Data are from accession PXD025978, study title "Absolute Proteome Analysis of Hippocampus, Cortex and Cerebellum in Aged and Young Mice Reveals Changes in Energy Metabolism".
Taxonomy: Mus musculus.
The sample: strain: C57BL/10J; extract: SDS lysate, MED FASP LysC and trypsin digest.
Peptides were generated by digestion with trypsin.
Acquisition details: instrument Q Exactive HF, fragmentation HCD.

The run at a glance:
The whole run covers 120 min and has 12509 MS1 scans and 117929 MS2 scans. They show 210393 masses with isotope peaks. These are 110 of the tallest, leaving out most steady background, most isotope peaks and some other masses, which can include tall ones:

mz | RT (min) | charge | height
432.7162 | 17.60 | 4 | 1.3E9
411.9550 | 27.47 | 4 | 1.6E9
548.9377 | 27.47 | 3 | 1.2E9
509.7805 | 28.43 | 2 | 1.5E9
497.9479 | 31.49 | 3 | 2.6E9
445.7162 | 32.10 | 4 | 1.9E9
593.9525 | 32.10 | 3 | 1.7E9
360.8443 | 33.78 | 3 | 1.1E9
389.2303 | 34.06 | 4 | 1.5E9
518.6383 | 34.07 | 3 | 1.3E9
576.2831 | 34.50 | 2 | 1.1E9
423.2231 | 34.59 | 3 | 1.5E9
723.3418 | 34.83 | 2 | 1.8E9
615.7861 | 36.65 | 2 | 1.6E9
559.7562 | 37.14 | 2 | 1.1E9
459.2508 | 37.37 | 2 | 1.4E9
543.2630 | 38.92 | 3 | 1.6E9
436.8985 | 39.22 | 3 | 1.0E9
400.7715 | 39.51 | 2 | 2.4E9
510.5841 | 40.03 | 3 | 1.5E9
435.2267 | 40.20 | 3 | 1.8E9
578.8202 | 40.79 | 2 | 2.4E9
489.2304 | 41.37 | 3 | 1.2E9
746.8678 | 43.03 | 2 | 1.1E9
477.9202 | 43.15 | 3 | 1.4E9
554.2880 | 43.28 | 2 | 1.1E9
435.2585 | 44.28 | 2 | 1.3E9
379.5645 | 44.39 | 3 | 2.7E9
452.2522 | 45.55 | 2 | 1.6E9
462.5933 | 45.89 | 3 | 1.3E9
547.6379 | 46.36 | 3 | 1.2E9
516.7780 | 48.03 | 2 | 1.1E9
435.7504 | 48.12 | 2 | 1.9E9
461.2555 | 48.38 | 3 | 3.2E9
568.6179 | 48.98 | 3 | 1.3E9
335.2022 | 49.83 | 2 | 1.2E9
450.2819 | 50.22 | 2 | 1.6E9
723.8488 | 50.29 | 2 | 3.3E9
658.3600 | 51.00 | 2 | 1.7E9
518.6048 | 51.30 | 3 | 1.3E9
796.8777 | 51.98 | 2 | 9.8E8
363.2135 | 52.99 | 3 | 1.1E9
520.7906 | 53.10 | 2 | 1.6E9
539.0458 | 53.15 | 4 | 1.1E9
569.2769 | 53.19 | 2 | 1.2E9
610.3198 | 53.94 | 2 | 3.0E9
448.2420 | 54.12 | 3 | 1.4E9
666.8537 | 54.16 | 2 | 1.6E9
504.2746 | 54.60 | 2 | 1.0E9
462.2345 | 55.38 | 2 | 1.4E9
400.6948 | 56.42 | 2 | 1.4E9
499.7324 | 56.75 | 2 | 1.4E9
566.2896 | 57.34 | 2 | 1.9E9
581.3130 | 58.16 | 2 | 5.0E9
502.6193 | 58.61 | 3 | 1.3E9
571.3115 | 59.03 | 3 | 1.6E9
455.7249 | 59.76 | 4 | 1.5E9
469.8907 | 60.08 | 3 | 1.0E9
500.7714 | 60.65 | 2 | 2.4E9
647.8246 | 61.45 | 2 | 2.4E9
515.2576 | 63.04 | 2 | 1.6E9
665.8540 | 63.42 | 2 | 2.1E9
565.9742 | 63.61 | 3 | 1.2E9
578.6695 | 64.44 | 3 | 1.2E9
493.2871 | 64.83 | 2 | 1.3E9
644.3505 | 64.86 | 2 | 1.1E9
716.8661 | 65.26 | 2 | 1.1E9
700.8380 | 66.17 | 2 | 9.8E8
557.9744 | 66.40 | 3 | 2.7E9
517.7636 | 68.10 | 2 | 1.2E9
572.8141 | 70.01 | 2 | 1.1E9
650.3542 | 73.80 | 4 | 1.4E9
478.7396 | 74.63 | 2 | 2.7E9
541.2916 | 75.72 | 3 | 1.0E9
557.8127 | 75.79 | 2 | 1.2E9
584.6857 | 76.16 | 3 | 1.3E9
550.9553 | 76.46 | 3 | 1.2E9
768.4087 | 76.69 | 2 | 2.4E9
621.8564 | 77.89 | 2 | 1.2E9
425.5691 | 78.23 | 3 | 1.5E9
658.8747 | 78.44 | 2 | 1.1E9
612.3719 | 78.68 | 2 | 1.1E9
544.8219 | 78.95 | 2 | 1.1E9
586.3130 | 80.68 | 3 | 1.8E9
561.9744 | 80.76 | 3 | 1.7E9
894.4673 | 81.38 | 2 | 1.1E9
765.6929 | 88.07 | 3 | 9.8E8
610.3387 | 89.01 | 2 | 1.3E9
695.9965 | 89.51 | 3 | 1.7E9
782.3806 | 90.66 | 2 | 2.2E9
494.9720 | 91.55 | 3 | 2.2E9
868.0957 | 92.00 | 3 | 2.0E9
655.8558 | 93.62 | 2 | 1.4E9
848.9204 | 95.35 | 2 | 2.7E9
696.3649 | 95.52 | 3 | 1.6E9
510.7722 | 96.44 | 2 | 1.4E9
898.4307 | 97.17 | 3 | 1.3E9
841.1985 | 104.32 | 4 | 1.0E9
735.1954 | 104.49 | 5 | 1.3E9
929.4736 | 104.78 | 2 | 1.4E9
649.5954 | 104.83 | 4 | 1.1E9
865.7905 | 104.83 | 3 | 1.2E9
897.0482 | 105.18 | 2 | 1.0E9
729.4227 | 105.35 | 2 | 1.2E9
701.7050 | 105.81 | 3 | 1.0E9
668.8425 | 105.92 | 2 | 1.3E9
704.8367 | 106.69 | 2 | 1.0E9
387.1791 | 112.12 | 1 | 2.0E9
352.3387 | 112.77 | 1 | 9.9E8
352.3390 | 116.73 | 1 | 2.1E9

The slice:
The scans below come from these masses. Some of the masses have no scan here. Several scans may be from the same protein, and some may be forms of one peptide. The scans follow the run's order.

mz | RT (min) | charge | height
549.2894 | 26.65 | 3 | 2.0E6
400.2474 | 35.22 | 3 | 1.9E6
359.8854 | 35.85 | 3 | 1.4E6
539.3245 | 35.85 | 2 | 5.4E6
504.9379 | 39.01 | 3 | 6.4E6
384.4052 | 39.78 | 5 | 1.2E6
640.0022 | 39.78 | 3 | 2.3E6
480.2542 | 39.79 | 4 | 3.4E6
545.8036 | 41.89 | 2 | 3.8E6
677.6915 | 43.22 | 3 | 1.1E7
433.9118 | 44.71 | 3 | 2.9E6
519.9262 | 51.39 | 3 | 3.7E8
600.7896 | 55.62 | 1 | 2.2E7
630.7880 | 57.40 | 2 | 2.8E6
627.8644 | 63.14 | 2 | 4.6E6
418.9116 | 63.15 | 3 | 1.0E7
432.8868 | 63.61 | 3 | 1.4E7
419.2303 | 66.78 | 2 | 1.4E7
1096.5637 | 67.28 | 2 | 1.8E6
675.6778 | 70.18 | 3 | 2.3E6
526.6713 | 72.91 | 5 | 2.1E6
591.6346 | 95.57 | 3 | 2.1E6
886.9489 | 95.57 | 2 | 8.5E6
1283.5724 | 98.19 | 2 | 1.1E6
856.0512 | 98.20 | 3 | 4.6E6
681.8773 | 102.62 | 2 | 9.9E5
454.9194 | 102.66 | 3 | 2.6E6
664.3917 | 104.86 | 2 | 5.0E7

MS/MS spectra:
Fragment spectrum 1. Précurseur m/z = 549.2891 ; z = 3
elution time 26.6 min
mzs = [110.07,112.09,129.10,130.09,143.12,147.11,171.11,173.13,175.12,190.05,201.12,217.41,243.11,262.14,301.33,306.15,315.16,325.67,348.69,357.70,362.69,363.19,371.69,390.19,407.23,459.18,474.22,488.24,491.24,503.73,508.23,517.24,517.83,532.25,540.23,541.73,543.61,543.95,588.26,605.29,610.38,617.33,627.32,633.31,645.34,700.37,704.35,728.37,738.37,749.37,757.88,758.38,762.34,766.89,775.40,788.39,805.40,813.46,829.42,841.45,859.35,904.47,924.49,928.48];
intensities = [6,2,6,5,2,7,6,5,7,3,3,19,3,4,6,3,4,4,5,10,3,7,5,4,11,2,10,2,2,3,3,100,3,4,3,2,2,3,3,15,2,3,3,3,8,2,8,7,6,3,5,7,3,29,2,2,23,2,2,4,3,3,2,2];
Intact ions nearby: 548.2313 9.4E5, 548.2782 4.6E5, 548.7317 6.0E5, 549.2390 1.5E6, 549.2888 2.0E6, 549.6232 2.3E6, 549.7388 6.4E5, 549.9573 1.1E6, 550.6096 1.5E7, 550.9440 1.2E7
Putative peptide: IGSGRSSPVTVNQTDK (0.99)
From: Neuron navigator 3 (Nav3, Q80TN7)
Peak labels: 112.09 = immonium R-NH3, 129.10 = y1-H2O, 130.09 = y1-NH3, 143.12 = a2, 147.11 = y1, 171.11 = b2, 262.14 = y2, 362.69 = b8-H2O^2+, 363.19 = y3, 371.69 = b8^2+, 459.18 = int NQTD, 474.22 = y4-NH3, 491.24 = y4, 543.61 = p-NH3^3+, 543.95 = p-NH3^3+ isotope, 588.26 = y5-NH3, 605.29 = y5, 617.33 = a7, 627.32 = b7-H2O, 645.34 = b7, 704.35 = y6, 738.37 = y14^2+, 757.88 = y15-H2O^2+, 758.38 = y15-NH3^2+, 766.89 = y15^2+, 788.39 = y7-NH3, 805.40 = y7, 813.46 = a9, 841.45 = b9, 904.47 = y8, 924.49 = b10-H2O

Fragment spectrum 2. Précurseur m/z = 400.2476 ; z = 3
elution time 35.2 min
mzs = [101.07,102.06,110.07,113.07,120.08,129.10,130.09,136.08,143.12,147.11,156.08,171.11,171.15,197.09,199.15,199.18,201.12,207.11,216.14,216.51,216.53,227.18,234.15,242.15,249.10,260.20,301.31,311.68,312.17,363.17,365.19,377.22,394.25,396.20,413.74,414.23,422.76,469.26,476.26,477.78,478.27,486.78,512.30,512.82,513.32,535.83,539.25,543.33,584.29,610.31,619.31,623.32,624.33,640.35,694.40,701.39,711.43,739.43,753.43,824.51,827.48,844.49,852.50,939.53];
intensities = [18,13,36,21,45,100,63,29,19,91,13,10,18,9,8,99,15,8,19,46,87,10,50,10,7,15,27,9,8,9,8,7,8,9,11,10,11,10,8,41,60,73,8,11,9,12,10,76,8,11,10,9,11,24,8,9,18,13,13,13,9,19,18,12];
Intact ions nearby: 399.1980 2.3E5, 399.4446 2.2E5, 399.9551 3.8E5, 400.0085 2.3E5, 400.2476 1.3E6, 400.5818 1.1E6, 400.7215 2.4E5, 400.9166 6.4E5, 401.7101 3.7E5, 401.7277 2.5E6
Putative peptide: LLQQRLNVSK (0.90)
From: Histone deacetylase 4 (Hdac4, Q6NZM9)
Peak labels: 101.07 = immonium Q, 129.10 = y1-H2O, 130.09 = y1-NH3, 147.11 = y1, 199.18 = a2, 216.14 = y2-H2O, 227.18 = b2, 234.15 = y2, 242.15 = int LQ, 414.23 = int LNVS, 422.76 = y7^2+, 477.78 = y8-H2O^2+, 478.27 = y8-NH3^2+, 486.78 = y8^2+, 543.33 = y9^2+, 827.48 = y7-NH3

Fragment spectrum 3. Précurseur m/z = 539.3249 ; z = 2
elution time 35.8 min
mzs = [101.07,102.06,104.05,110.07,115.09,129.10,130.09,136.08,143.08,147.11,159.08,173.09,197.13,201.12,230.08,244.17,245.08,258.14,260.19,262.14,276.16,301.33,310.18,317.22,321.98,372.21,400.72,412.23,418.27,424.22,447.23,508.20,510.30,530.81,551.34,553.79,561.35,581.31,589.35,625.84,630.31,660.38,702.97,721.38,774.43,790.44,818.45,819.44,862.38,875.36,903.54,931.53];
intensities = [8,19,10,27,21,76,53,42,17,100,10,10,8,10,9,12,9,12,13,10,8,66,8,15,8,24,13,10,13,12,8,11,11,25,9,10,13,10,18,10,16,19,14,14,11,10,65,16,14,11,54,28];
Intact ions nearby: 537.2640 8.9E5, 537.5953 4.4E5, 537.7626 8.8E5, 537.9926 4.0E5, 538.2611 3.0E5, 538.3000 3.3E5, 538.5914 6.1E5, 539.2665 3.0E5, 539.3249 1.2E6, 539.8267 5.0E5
Putative peptide: RAVYVATGLK (0.98)
From: Calcium uptake protein 3, mitochondrial (Micu3, Q9CTY5)
Peak labels: 129.10 = y1-H2O, 130.09 = y1-NH3, 136.08 = immonium Y, 147.11 = y1, 159.08 = int TG, 173.09 = int AT, 260.19 = y2, 317.22 = y3, 372.21 = b7-H2O^2+, 400.72 = b8-H2O^2+, 418.27 = y4, 530.81 = p-NH3^2+, 561.35 = a5, 589.35 = b5, 660.38 = b6, 818.45 = b8, 903.54 = y9-H2O, 931.53 = b9

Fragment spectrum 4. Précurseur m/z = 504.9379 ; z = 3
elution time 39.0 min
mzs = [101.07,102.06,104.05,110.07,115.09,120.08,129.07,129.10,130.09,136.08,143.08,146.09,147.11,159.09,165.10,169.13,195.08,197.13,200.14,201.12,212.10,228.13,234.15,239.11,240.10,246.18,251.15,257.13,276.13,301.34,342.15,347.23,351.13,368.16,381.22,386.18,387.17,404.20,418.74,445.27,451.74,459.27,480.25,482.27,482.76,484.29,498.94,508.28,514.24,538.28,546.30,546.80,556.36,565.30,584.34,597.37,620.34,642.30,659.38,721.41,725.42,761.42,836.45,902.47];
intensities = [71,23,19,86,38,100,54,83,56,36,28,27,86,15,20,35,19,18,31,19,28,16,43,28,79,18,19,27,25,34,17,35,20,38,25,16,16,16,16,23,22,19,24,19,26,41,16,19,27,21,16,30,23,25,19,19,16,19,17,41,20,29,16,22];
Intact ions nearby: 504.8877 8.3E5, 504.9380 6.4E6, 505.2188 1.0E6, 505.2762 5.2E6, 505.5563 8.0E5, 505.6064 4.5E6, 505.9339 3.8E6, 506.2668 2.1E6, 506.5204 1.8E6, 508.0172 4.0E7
Putative peptide: QQFQQQQLHLSK (0.90)
From: Histone deacetylase 4 (Hdac4, Q6NZM9)
Peak labels: 101.07 = a1, 110.07 = immonium H, 120.08 = immonium F, 129.10 = y1-H2O, 130.09 = y1-NH3, 147.11 = y1, 201.12 = int LS, 234.15 = y2, 239.11 = b2-H2O, 240.10 = b2-NH3, 251.15 = int LH, 257.13 = b2, 276.13 = int QF, 347.23 = y3, 386.18 = b3-H2O, 387.17 = b3-NH3, 404.20 = b3, 418.74 = y7-NH3^2+, 482.27 = y8-H2O^2+, 482.76 = y8-NH3^2+, 484.29 = y4, 498.94 = p-H2O^3+, 514.24 = b4-H2O, 546.30 = y9-H2O^2+, 546.80 = y9-NH3^2+, 597.37 = y5, 620.34 = y10-NH3^2+, 642.30 = b5-H2O, 725.42 = y6, 836.45 = y7-NH3

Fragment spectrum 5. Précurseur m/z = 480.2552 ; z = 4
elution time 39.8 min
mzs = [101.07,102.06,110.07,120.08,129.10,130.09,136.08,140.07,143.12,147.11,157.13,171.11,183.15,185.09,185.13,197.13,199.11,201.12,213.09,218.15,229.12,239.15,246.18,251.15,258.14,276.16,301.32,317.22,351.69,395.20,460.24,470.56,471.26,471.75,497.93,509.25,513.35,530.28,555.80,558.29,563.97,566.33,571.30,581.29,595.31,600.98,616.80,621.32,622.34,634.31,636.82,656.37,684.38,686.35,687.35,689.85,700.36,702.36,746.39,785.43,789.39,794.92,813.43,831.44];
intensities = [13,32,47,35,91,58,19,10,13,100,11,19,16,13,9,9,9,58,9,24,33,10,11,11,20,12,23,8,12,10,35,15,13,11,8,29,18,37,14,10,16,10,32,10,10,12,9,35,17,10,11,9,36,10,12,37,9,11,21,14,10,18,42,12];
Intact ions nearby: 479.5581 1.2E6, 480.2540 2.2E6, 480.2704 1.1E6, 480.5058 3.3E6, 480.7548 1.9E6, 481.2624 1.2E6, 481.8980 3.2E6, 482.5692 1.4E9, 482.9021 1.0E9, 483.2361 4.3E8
Putative peptide: VETPLHMAARAGHTEVAK (0.99)
From: Ankyrin-1 (Ank1, Q02357)
Peak labels: 102.06 = immonium E, 110.07 = immonium H, 129.10 = y1-H2O, 130.09 = y1-NH3, 143.12 = int VA-CO, 147.11 = y1, 171.11 = int VA, 199.11 = int TP, 201.12 = a2, 218.15 = y2, 229.12 = b2, 251.15 = int LH, 317.22 = y3, 460.24 = y13^3+, 497.93 = y14^3+, 530.28 = y15^3+, 555.80 = y11^2+, 563.97 = y16^3+, 621.32 = y12^2+, 686.35 = b13^2+, 689.85 = y13^2+, 746.39 = y14^2+, 794.92 = y15^2+

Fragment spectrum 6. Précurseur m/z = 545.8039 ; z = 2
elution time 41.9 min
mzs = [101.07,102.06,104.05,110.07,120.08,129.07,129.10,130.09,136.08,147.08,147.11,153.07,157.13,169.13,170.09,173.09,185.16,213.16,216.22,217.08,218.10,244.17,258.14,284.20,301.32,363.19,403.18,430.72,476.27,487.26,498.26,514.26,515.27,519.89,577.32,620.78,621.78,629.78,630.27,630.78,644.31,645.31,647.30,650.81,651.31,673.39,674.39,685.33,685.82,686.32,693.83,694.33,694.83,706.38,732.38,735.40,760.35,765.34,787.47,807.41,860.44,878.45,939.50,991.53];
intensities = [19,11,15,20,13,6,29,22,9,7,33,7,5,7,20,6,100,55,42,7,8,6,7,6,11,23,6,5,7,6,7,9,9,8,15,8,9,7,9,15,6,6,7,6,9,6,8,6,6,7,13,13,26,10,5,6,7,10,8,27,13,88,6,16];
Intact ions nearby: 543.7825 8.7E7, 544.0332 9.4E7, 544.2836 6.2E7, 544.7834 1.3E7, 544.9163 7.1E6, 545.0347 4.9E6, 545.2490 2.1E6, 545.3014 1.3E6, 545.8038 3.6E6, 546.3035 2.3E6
Putative peptide: VLATETLSEK (0.99)
From: RNA ligase 1 (Rlig1, Q8BHN7)
Peak labels: 102.06 = immonium E, 129.10 = y1-H2O, 130.09 = y1-NH3, 147.11 = y1, 173.09 = int AT, 185.16 = a2, 213.16 = b2, 217.08 = int SE, 258.14 = y2-H2O, 284.20 = b3, 363.19 = y3, 403.18 = int ATET, 430.72 = y8-H2O^2+, 476.27 = y4, 487.26 = y9-H2O^2+, 577.32 = y5, 807.41 = y7, 860.44 = y8-H2O, 878.45 = y8, 991.53 = y9

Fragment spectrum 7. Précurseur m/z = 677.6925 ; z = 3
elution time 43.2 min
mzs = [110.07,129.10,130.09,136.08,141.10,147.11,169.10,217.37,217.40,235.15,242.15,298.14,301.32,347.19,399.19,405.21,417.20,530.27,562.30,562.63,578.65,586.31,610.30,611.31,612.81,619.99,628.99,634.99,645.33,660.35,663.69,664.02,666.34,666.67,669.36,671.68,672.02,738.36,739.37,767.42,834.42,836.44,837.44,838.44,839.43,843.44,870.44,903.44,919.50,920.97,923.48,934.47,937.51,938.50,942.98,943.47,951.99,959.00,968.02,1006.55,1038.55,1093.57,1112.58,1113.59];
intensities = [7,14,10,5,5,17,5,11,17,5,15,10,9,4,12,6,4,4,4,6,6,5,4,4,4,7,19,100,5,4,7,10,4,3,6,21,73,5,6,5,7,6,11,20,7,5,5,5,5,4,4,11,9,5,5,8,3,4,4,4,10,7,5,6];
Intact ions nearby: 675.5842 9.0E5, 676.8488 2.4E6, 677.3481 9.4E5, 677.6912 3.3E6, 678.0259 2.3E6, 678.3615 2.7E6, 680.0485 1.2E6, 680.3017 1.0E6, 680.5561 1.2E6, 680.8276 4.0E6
Putative peptide: unidentified

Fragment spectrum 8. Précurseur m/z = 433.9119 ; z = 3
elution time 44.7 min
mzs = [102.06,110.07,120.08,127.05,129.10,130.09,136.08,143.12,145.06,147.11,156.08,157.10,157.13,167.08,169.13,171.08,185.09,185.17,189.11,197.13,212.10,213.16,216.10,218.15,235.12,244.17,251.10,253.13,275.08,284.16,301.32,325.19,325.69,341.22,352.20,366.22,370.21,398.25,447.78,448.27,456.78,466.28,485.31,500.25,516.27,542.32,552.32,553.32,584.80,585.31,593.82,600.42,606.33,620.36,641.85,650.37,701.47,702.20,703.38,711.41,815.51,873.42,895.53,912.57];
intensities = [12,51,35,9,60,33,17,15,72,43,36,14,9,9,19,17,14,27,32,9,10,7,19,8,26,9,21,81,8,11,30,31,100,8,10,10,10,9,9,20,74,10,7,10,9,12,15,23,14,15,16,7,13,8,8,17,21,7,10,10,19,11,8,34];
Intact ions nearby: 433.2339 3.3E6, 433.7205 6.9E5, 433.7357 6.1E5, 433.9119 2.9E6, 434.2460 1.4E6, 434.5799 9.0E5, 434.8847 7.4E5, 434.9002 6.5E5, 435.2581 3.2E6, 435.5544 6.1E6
Putative peptide: LCGNPNTLRLAK (0.99)
From: Tubulin-specific chaperone C (Tbcc, A0A0R4J0M1)
Peak labels: 129.10 = y1-H2O, 130.09 = y1-NH3, 147.11 = y1, 189.11 = a2, 218.15 = y2, 275.08 = int CGN, 447.78 = y8-H2O^2+, 448.27 = y8-NH3^2+, 456.78 = y8^2+, 542.32 = y10^2+, 585.31 = y11-NH3^2+, 593.82 = y11^2+, 600.42 = y5, 701.47 = y6, 815.51 = y7, 912.57 = y8

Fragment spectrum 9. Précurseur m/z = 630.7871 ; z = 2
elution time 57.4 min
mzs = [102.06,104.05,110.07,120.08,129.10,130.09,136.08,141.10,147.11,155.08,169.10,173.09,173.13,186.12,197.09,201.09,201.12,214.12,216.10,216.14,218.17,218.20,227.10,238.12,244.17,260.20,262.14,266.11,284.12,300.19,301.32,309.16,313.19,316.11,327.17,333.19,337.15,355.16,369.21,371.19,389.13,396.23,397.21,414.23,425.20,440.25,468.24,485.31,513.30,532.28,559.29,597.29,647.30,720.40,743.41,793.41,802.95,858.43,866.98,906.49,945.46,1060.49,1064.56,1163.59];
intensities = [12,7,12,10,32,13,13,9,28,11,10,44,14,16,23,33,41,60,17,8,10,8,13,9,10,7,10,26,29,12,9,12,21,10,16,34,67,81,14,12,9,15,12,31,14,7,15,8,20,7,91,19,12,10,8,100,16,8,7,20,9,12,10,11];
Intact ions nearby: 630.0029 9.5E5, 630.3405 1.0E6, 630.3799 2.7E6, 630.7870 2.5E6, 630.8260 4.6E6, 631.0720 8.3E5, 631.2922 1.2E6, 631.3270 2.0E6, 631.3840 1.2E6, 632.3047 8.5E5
Putative peptide: AEDSDAIPEWK (0.90)
From: Ankyrin-1 (Ank1, Q02357)
Peak labels: 102.06 = immonium E, 129.10 = y1-H2O, 130.09 = y1-NH3, 147.11 = y1, 173.09 = a2, 201.09 = b2, 316.11 = b3, 333.19 = y2, 389.13 = int DSDA, 397.21 = int DAIP, 559.29 = y4, 743.41 = y6, 858.43 = y7, 945.46 = y8, 1060.49 = y9

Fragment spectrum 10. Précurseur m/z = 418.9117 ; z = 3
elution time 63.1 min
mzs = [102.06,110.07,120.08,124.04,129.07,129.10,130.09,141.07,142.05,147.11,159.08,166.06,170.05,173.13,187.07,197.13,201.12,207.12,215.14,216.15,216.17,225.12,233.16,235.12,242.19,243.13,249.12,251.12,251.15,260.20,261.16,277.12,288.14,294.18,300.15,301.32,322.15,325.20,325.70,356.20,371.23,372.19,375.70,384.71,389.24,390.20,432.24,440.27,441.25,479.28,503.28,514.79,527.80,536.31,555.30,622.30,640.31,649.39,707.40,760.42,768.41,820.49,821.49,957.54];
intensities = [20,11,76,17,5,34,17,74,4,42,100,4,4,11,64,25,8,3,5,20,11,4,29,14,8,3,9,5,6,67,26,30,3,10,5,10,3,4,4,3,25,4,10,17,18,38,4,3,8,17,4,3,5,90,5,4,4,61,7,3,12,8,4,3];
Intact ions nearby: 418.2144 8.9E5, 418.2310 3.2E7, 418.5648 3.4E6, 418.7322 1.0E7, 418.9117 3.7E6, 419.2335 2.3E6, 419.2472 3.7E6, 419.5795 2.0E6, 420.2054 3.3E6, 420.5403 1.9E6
Putative peptide: LSPHLVNTVFK (0.99)
From: Calcium uptake protein 3, mitochondrial (Micu3, Q9CTY5)
Peak labels: 110.07 = immonium H, 120.08 = immonium F, 129.10 = y1-H2O, 130.09 = y1-NH3, 147.11 = y1, 173.13 = a2, 197.13 = y3^2+, 201.12 = b2, 294.18 = y2, 322.15 = int SPH, 479.28 = y8^2+, 527.80 = y9^2+, 707.40 = y6, 820.49 = y7, 957.54 = y8

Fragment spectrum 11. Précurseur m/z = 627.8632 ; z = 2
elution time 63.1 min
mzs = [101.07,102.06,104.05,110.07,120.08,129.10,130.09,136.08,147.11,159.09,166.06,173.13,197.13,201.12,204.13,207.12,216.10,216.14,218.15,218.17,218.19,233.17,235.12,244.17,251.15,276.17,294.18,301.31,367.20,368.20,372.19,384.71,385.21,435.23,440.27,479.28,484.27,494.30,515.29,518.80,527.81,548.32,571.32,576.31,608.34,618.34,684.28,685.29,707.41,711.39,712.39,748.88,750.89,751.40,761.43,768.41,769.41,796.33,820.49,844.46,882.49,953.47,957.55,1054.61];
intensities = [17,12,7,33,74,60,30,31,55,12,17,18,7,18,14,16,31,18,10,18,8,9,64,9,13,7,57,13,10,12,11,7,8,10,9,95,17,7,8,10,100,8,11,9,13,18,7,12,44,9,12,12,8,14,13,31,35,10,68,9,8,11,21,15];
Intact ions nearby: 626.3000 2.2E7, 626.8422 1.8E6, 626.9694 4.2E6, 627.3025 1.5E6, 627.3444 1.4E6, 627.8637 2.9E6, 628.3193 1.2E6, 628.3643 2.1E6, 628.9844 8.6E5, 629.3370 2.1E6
The same neutral mass as scan 10, at another charge and at about the same time. The peaks in common include scan 10's b2, y1, y2, y6, y7, y8, y8^2+ and y9^2+.
Putative peptide: LSPHLVNTVFK (0.99)
From: Calcium uptake protein 3, mitochondrial (Micu3, Q9CTY5)
Peak labels: 110.07 = immonium H, 120.08 = immonium F, 129.10 = y1-H2O, 130.09 = y1-NH3, 147.11 = y1, 173.13 = a2, 201.12 = b2, 207.12 = int PH-CO, 216.10 = int NT, 235.12 = int PH, 251.15 = int HL, 276.17 = y2-H2O, 294.18 = y2, 435.23 = b4, 479.28 = y8^2+, 494.30 = y4, 518.80 = y9-H2O^2+, 527.81 = y9^2+, 548.32 = b5, 571.32 = y10^2+, 608.34 = y5, 707.41 = y6, 761.43 = b7, 820.49 = y7, 844.46 = b8-H2O, 957.55 = y8, 1054.61 = y9

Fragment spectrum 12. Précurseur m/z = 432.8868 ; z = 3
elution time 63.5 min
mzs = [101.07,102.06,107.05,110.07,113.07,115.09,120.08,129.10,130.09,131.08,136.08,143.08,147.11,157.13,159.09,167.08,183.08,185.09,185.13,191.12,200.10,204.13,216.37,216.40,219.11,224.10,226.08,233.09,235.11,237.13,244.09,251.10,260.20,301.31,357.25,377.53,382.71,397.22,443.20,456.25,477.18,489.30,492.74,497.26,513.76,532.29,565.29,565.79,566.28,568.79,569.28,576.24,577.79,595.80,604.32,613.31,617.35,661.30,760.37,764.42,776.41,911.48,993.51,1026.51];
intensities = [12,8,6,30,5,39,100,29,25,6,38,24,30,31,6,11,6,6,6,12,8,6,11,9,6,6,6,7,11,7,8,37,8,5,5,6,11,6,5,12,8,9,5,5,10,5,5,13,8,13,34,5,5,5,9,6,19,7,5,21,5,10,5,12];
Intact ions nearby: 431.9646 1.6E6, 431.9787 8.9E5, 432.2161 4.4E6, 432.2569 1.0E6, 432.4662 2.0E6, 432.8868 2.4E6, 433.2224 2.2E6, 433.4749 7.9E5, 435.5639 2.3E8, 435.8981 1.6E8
Putative peptide: AAQRRHEDWK (0.45)
From: Neuronal acetylcholine receptor subunit alpha-10 (Chrna10, B2RX82), if the peptide is right
Peak labels: 101.07 = immonium Q, 102.06 = immonium E, 110.07 = immonium H, 115.09 = a2, 129.10 = y1-H2O, 130.09 = y1-NH3, 143.08 = b2, 147.11 = y1, 159.09 = immonium W, 513.76 = y7^2+, 568.79 = y8-H2O^2+, 569.28 = y8-NH3^2+, 577.79 = y8^2+, 613.31 = y9^2+, 1026.51 = y7

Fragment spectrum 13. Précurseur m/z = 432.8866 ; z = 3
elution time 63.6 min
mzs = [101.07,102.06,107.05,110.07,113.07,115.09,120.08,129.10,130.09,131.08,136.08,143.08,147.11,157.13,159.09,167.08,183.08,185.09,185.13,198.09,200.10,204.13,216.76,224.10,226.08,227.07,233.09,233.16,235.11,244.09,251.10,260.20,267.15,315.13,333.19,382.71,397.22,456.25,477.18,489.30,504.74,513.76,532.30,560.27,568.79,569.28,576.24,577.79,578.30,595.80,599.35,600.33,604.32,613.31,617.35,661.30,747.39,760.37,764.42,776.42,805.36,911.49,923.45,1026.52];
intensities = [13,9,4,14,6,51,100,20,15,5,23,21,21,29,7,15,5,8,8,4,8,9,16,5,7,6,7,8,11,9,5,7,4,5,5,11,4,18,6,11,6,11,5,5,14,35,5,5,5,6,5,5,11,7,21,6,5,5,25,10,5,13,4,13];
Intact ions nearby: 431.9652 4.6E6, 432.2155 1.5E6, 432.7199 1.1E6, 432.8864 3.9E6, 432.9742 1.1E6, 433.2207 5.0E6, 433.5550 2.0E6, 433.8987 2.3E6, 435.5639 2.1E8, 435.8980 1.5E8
Putative peptide: AAQRRHEDWK (0.60)
From: Neuronal acetylcholine receptor subunit alpha-10 (Chrna10, B2RX82), if the peptide is right
Peak labels: 101.07 = immonium Q, 102.06 = immonium E, 110.07 = immonium H, 115.09 = a2, 129.10 = y1-H2O, 130.09 = y1-NH3, 143.08 = b2, 147.11 = y1, 159.09 = immonium W, 333.19 = y2, 513.76 = y7^2+, 568.79 = y8-H2O^2+, 569.28 = y8-NH3^2+, 577.79 = y8^2+, 578.30 = y8^2+ isotope, 613.31 = y9^2+, 1026.52 = y7

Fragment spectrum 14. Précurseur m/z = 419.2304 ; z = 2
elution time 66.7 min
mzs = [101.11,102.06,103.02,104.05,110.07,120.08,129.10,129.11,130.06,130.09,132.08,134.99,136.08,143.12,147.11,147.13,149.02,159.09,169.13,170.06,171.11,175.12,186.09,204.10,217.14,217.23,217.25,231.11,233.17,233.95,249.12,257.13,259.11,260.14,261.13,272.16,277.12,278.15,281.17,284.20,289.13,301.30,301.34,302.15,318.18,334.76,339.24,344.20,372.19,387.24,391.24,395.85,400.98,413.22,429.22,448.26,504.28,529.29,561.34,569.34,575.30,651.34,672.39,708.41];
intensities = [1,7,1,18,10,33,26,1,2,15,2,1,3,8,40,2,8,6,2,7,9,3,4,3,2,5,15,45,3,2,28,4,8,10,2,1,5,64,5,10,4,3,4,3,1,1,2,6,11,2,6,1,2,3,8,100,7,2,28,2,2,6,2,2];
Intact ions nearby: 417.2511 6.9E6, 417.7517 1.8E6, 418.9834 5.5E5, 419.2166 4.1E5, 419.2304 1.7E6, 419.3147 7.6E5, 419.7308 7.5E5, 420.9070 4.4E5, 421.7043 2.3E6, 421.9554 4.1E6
Putative peptide: EFIGIMK (0.99)
From: Calcium uptake protein 3, mitochondrial (Micu3, Q9CTY5)
Peak labels: 101.11 = immonium K, 102.06 = a1, 104.05 = immonium M, 120.08 = immonium F, 129.10 = y1-H2O, 130.09 = y1-NH3, 143.12 = int IG-CO, 147.11 = y1, 171.11 = int IG, 249.12 = a2, 259.11 = b2-H2O, 260.14 = y2-H2O, 261.13 = y2-NH3, 277.12 = b2, 278.15 = y2, 281.17 = y5^2+, 284.20 = int IGI, 302.15 = int GIM, 318.18 = int FIG, 372.19 = b3-H2O, 391.24 = y3, 429.22 = b4-H2O, 448.26 = y4, 561.34 = y5, 708.41 = y6

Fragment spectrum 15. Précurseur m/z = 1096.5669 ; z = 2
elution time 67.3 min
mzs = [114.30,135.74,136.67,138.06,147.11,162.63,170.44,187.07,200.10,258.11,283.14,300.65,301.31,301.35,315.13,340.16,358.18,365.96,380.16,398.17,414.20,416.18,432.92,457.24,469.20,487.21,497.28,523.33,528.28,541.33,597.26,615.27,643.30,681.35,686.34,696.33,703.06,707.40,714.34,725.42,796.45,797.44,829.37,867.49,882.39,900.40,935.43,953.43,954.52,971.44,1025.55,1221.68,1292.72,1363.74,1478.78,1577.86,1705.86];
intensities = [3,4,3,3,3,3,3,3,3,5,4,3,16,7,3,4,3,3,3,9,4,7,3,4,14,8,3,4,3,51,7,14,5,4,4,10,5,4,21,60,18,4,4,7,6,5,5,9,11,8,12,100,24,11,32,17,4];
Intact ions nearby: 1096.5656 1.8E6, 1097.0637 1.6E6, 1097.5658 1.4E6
Putative peptide: DAAGTAQVDAAPVASAAPSPPVTK (0.99)
From: Tubulin-specific chaperone C (Tbcc, A0A0R4J0M1)
Peak labels: 147.11 = y1, 187.07 = b2, 200.10 = int AQ, 258.11 = b3, 315.13 = b4, 398.17 = b5-H2O, 414.20 = int AQVD, 416.18 = b5, 469.20 = b6-H2O, 487.21 = b6, 523.33 = y5-H2O, 541.33 = y5, 597.26 = b7-H2O, 615.27 = b7, 696.33 = b8-H2O, 707.40 = y7-H2O, 714.34 = b8, 725.42 = y7, 796.45 = y8, 829.37 = b9, 867.49 = y9, 882.39 = b10-H2O, 900.40 = b10, 953.43 = b11-H2O, 954.52 = y10, 971.44 = b11, 1025.55 = y11, 1221.68 = y13, 1292.72 = y14, 1363.74 = y15, 1478.78 = y16, 1577.86 = y17

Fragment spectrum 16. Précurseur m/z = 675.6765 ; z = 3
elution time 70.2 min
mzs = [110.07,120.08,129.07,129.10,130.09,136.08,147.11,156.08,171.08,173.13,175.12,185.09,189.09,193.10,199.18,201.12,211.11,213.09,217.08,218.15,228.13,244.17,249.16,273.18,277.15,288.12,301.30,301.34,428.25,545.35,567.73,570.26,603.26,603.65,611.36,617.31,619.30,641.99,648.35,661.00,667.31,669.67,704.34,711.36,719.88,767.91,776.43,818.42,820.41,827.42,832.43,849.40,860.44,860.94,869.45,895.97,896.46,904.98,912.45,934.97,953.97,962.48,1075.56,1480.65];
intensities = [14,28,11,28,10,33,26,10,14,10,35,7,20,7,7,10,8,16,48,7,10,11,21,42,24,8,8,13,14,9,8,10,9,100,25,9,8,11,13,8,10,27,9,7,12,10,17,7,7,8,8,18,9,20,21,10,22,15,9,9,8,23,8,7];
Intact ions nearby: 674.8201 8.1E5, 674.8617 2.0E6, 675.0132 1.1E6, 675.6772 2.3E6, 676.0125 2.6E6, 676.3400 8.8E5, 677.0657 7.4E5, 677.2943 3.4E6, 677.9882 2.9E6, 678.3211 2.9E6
Putative peptide: TDAGELVSRSYWDTLRR (0.90)
From: Calcium uptake protein 3, mitochondrial (Micu3, Q9CTY5)
Peak labels: 129.07 = int AG, 136.08 = immonium Y, 175.12 = y1, 189.09 = a2, 217.08 = b2, 273.18 = y4^2+, 288.12 = b3, 545.35 = y4, 603.65 = y15^3+, 641.99 = y16^3+, 669.67 = p-H2O^3+, 711.36 = y11-NH3^2+, 719.88 = y11^2+, 767.91 = y12-NH3^2+, 776.43 = y12^2+, 832.43 = y13-NH3^2+, 860.44 = y14-H2O^2+, 860.94 = y14-NH3^2+, 869.45 = y14^2+, 895.97 = y15-H2O^2+, 896.46 = y15-NH3^2+, 904.98 = y15^2+, 912.45 = b9-NH3, 953.97 = y16-NH3^2+, 962.48 = y16^2+

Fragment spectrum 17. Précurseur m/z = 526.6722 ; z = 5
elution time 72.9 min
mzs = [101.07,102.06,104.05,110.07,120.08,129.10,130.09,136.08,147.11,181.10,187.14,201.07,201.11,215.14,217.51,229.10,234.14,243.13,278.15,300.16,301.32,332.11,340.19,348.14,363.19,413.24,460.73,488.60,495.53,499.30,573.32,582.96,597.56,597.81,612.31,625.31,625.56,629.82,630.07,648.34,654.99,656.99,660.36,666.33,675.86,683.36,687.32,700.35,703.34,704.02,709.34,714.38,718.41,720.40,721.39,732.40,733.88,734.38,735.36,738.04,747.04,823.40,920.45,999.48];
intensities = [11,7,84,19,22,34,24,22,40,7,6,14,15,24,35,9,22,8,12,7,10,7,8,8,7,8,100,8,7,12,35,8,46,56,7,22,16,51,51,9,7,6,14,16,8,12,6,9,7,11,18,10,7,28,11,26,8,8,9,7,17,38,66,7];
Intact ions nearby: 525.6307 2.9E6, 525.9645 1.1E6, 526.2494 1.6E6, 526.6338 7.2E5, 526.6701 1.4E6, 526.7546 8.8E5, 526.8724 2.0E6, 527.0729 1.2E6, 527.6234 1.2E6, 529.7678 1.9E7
Putative peptide: none found
Several fragments fit a peptide of similar m/z: MPCFPIESK, 2+, precursor 526.25. Ions: 147.11 = y1, 229.10 = b2, 234.14 = y2, 332.11 = b3, 363.19 = y3, 573.32 = y5, 720.40 = y6, 823.40 = y7, 920.45 = y8

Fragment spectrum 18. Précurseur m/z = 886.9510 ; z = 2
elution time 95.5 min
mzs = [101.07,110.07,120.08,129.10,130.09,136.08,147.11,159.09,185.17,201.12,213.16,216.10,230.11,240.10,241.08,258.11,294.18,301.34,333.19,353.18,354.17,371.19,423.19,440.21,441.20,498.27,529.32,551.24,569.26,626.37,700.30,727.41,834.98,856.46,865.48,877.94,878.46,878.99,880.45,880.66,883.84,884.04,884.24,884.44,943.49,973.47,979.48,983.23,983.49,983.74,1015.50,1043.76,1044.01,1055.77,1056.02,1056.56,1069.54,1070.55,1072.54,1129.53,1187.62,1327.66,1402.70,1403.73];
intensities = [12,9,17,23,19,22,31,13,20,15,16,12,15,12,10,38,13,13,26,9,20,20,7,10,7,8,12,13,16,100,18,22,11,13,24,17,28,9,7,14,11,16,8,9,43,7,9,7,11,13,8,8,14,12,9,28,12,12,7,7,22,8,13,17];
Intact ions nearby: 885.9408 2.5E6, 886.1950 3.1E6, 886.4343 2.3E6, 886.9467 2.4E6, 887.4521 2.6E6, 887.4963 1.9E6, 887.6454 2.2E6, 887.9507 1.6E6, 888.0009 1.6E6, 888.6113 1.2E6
Putative peptide: QELSQMLSETPPVWK (0.99)
From: Calcium uptake protein 3, mitochondrial (Micu3, Q9CTY5)
Peak labels: 101.07 = a1, 129.10 = y1-H2O, 130.09 = y1-NH3, 147.11 = y1, 159.09 = immonium W, 201.12 = int LS, 216.10 = int SQ, 230.11 = a2, 240.10 = b2-H2O, 241.08 = b2-NH3, 258.11 = b2, 294.18 = int PPV, 333.19 = y2, 353.18 = b3-H2O, 354.17 = b3-NH3, 371.19 = b3, 440.21 = b4-H2O, 441.20 = b4-NH3, 529.32 = y4, 569.26 = b5-NH3, 626.37 = y5, 700.30 = b6-NH3, 727.41 = y6, 856.46 = y7, 877.94 = p-H2O^2+, 943.49 = y8, 1129.53 = b10-H2O, 1187.62 = y10, 1402.70 = y12

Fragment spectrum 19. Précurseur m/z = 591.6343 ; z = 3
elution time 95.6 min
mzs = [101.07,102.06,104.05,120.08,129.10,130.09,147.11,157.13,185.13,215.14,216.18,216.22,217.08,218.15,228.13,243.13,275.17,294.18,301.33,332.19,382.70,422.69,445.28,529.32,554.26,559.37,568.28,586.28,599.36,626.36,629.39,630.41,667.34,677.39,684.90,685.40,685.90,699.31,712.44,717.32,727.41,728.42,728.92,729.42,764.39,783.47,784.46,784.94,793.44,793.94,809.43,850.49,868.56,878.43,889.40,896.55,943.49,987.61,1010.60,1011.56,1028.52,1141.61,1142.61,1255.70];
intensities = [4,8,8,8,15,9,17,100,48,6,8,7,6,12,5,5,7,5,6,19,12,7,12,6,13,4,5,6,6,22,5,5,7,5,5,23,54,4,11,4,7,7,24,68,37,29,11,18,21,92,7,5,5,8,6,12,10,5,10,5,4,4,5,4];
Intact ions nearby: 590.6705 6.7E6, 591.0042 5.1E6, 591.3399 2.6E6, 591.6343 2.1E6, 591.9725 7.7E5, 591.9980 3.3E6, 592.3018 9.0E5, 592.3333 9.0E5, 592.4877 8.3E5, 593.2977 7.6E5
The same neutral mass as scan 18, in a different charge state and at about the same time. Recurring here: that scan's y1, y4, y5, y6 and y8.
Putative peptide: QELSQMLSETPPVWK (0.90)
From: Calcium uptake protein 3, mitochondrial (Micu3, Q9CTY5)
Peak labels: 101.07 = a1, 102.06 = immonium E, 104.05 = immonium M, 129.10 = y1-H2O, 130.09 = y1-NH3, 147.11 = y1, 529.32 = y4, 568.28 = b5-H2O, 586.28 = b5, 626.36 = y5, 699.31 = b6-H2O, 717.32 = b6, 727.41 = y6, 943.49 = y8
Looks chimeric with: ALESPERPFLAILGGAK, 3+, precursor 590.33. Ions: 185.13 = b2, 218.15 = y2, 275.17 = y3, 332.19 = y4, 445.28 = y5, 629.39 = y7

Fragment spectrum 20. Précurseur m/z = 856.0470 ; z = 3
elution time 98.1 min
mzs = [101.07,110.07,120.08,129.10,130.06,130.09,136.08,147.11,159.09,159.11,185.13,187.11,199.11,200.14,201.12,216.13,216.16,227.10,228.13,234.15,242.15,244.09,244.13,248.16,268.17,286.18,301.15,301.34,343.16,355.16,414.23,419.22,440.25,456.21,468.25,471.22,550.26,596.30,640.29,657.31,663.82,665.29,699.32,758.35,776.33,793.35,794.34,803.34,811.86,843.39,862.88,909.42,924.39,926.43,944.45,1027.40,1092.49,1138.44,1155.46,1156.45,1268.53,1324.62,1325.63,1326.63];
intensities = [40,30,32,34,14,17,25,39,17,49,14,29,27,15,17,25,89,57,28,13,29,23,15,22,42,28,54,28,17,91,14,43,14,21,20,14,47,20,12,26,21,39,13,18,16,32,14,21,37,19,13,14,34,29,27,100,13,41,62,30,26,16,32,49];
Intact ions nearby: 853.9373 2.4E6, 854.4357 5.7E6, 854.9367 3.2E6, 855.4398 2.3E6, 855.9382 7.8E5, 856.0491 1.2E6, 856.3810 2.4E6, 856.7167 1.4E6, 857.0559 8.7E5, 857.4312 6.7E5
Putative peptide: SVNLDQWTPEQIQCMQDMGNTK (0.99)
From: Stromal membrane-associated protein 1 (Smap1, Q91VZ6)
Peak labels: 101.07 = immonium Q, 129.10 = y1-H2O, 130.09 = y1-NH3, 147.11 = y1, 159.09 = immonium W, 159.11 = a2, 187.11 = b2, 199.11 = int TP, 200.14 = int NL-CO, 227.10 = int PE, 228.13 = int NL, 242.15 = int QI, 244.09 = int DQ, 248.16 = y2, 301.15 = b3, 343.16 = int NLD, 355.16 = int PEQ, 414.23 = b4, 419.22 = y4, 456.21 = int TPEQ, 468.25 = int PEQI, 471.22 = int NLDQ, 550.26 = y5, 596.30 = int PEQIQ, 640.29 = b6-NH3, 657.31 = b6, 665.29 = y6, 699.32 = int PEQIQC, 776.33 = y7-NH3, 793.35 = y7, 803.34 = y14-NH3^2+, 811.86 = y14^2+, 843.39 = b7, 924.39 = y8, 926.43 = b8-H2O, 944.45 = b8, 1027.40 = y9, 1138.44 = y10-NH3, 1155.46 = y10, 1268.53 = y11

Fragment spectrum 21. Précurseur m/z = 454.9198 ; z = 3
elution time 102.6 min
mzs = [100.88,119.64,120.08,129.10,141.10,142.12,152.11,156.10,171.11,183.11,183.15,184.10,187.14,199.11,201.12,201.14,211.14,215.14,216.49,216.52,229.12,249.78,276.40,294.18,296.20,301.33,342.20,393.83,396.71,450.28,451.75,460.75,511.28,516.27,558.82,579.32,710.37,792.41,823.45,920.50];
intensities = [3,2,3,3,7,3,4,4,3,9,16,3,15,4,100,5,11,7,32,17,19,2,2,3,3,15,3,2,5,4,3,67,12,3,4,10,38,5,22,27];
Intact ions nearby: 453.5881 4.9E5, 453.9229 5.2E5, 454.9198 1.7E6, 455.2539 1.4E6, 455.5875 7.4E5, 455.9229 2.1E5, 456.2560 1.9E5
Putative peptide: DLLTPLMERFK (0.99)
From: Exportin-T (Xpot, Q9CRT8)
Peak labels: 120.08 = immonium F, 129.10 = y1-H2O, 171.11 = int TP-CO, 183.15 = int PL-CO, 187.14 = int LT-CO, 199.11 = int TP, 201.12 = a2, 211.14 = int PL, 215.14 = int LT, 229.12 = b2, 294.18 = y2, 342.20 = b3, 450.28 = y3, 451.75 = y7-H2O^2+, 460.75 = y7^2+, 511.28 = y8^2+, 558.82 = y9-H2O^2+, 579.32 = y4, 710.37 = y5, 823.45 = y6, 920.50 = y7

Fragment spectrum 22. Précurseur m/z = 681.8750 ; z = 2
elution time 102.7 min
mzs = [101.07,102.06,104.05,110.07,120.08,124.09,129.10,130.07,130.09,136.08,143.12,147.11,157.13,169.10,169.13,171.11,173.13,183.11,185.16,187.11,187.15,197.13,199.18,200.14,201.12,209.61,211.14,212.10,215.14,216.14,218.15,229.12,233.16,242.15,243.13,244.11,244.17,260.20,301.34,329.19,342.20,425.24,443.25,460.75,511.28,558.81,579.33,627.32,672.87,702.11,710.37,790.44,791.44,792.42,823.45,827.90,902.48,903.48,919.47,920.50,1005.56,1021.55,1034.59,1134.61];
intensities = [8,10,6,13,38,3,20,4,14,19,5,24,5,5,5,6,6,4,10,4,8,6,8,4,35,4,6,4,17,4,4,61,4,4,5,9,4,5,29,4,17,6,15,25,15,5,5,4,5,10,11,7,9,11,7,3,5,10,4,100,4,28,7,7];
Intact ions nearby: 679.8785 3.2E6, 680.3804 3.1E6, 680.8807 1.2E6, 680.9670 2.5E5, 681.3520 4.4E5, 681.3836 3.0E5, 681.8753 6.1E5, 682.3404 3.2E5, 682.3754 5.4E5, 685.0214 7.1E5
The same neutral mass as scan 21, in a different charge state and at about the same time. Recurring here: that scan's b2, b3, y4, y5, y6, y7, y7^2+ and y8^2+.
Putative peptide: DLLTPLMERFK (0.99)
From: Exportin-T (Xpot, Q9CRT8)
Peak labels: 102.06 = immonium E, 104.05 = immonium M, 120.08 = immonium F, 129.10 = y1-H2O, 130.09 = y1-NH3, 147.11 = y1, 187.15 = int LT-CO, 197.13 = int LT-H2O, 201.12 = a2, 211.14 = int PL, 215.14 = int LT, 229.12 = b2, 342.20 = b3, 425.24 = b4-H2O, 443.25 = b4, 460.75 = y7^2+, 511.28 = y8^2+, 558.81 = y9-H2O^2+, 579.33 = y4, 627.32 = int PLMER, 672.87 = p-H2O^2+, 710.37 = y5, 823.45 = y6, 902.48 = y7-H2O, 903.48 = y7-NH3, 920.50 = y7, 1021.55 = y8

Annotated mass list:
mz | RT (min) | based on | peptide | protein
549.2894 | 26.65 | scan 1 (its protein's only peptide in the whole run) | IGSGRSSPVTVNQTDK | Nav3 (rests on one peptide)
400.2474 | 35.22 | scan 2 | LLQQRLNVSK | Hdac4
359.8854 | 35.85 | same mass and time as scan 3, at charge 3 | RAVYVATGLK | Micu3
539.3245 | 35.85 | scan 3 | RAVYVATGLK | Micu3
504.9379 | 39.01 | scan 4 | QQFQQQQLHLSK | Hdac4
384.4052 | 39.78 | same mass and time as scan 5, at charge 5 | VETPLHMAARAGHTEVAK | Ank1
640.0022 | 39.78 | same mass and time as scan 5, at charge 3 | VETPLHMAARAGHTEVAK | Ank1
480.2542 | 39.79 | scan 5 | VETPLHMAARAGHTEVAK | Ank1
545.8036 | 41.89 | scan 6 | VLATETLSEK | Rlig1
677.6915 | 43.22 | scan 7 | not assigned | -
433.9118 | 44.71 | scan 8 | LCGNPNTLRLAK | Tbcc
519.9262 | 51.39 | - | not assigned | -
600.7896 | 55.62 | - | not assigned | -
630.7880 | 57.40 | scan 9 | AEDSDAIPEWK | Ank1
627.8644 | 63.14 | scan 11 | LSPHLVNTVFK | Micu3
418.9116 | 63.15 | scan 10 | LSPHLVNTVFK | Micu3
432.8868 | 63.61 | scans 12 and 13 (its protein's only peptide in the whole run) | AAQRRHEDWK (uncertain) | Chrna10, if the peptide is right (rests on one peptide)
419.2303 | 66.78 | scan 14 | EFIGIMK | Micu3
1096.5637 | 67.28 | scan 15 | DAAGTAQVDAAPVASAAPSPPVTK | Tbcc
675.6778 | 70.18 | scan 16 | TDAGELVSRSYWDTLRR | Micu3
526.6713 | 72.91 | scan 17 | not assigned | -
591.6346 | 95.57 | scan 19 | QELSQMLSETPPVWK | Micu3
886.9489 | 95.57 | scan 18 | QELSQMLSETPPVWK | Micu3
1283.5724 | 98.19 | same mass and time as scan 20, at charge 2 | SVNLDQWTPEQIQCMQDMGNTK | Smap1
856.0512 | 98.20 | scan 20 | SVNLDQWTPEQIQCMQDMGNTK | Smap1
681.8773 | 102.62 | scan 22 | DLLTPLMERFK | Xpot
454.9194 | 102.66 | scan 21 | DLLTPLMERFK | Xpot
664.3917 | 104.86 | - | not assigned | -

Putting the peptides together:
- Scans 2 and 4: 2 peptides of Histone deacetylase 4 (Hdac4, Q6NZM9). These scans cover residues 493-504 and 816-825 of its 1076 residues.
- Scans 3, 10, 11, 14, 16, 18 and 19: 5 peptides of Calcium uptake protein 3, mitochondrial (Micu3, Q9CTY5). These scans cover residues 182-196, 293-309, 453-473 and 487-493 of its 523 residues.
- Scans 5 and 9: 2 peptides of Ankyrin-1 (Ank1, Q02357). These scans cover residues 433-450 and 1586-1596 of its 1862 residues.
- Scans 8 and 15: 2 peptides of Tubulin-specific chaperone C (Tbcc, A0A0R4J0M1). These scans cover residues 144-167 and 213-224 of its 341 residues.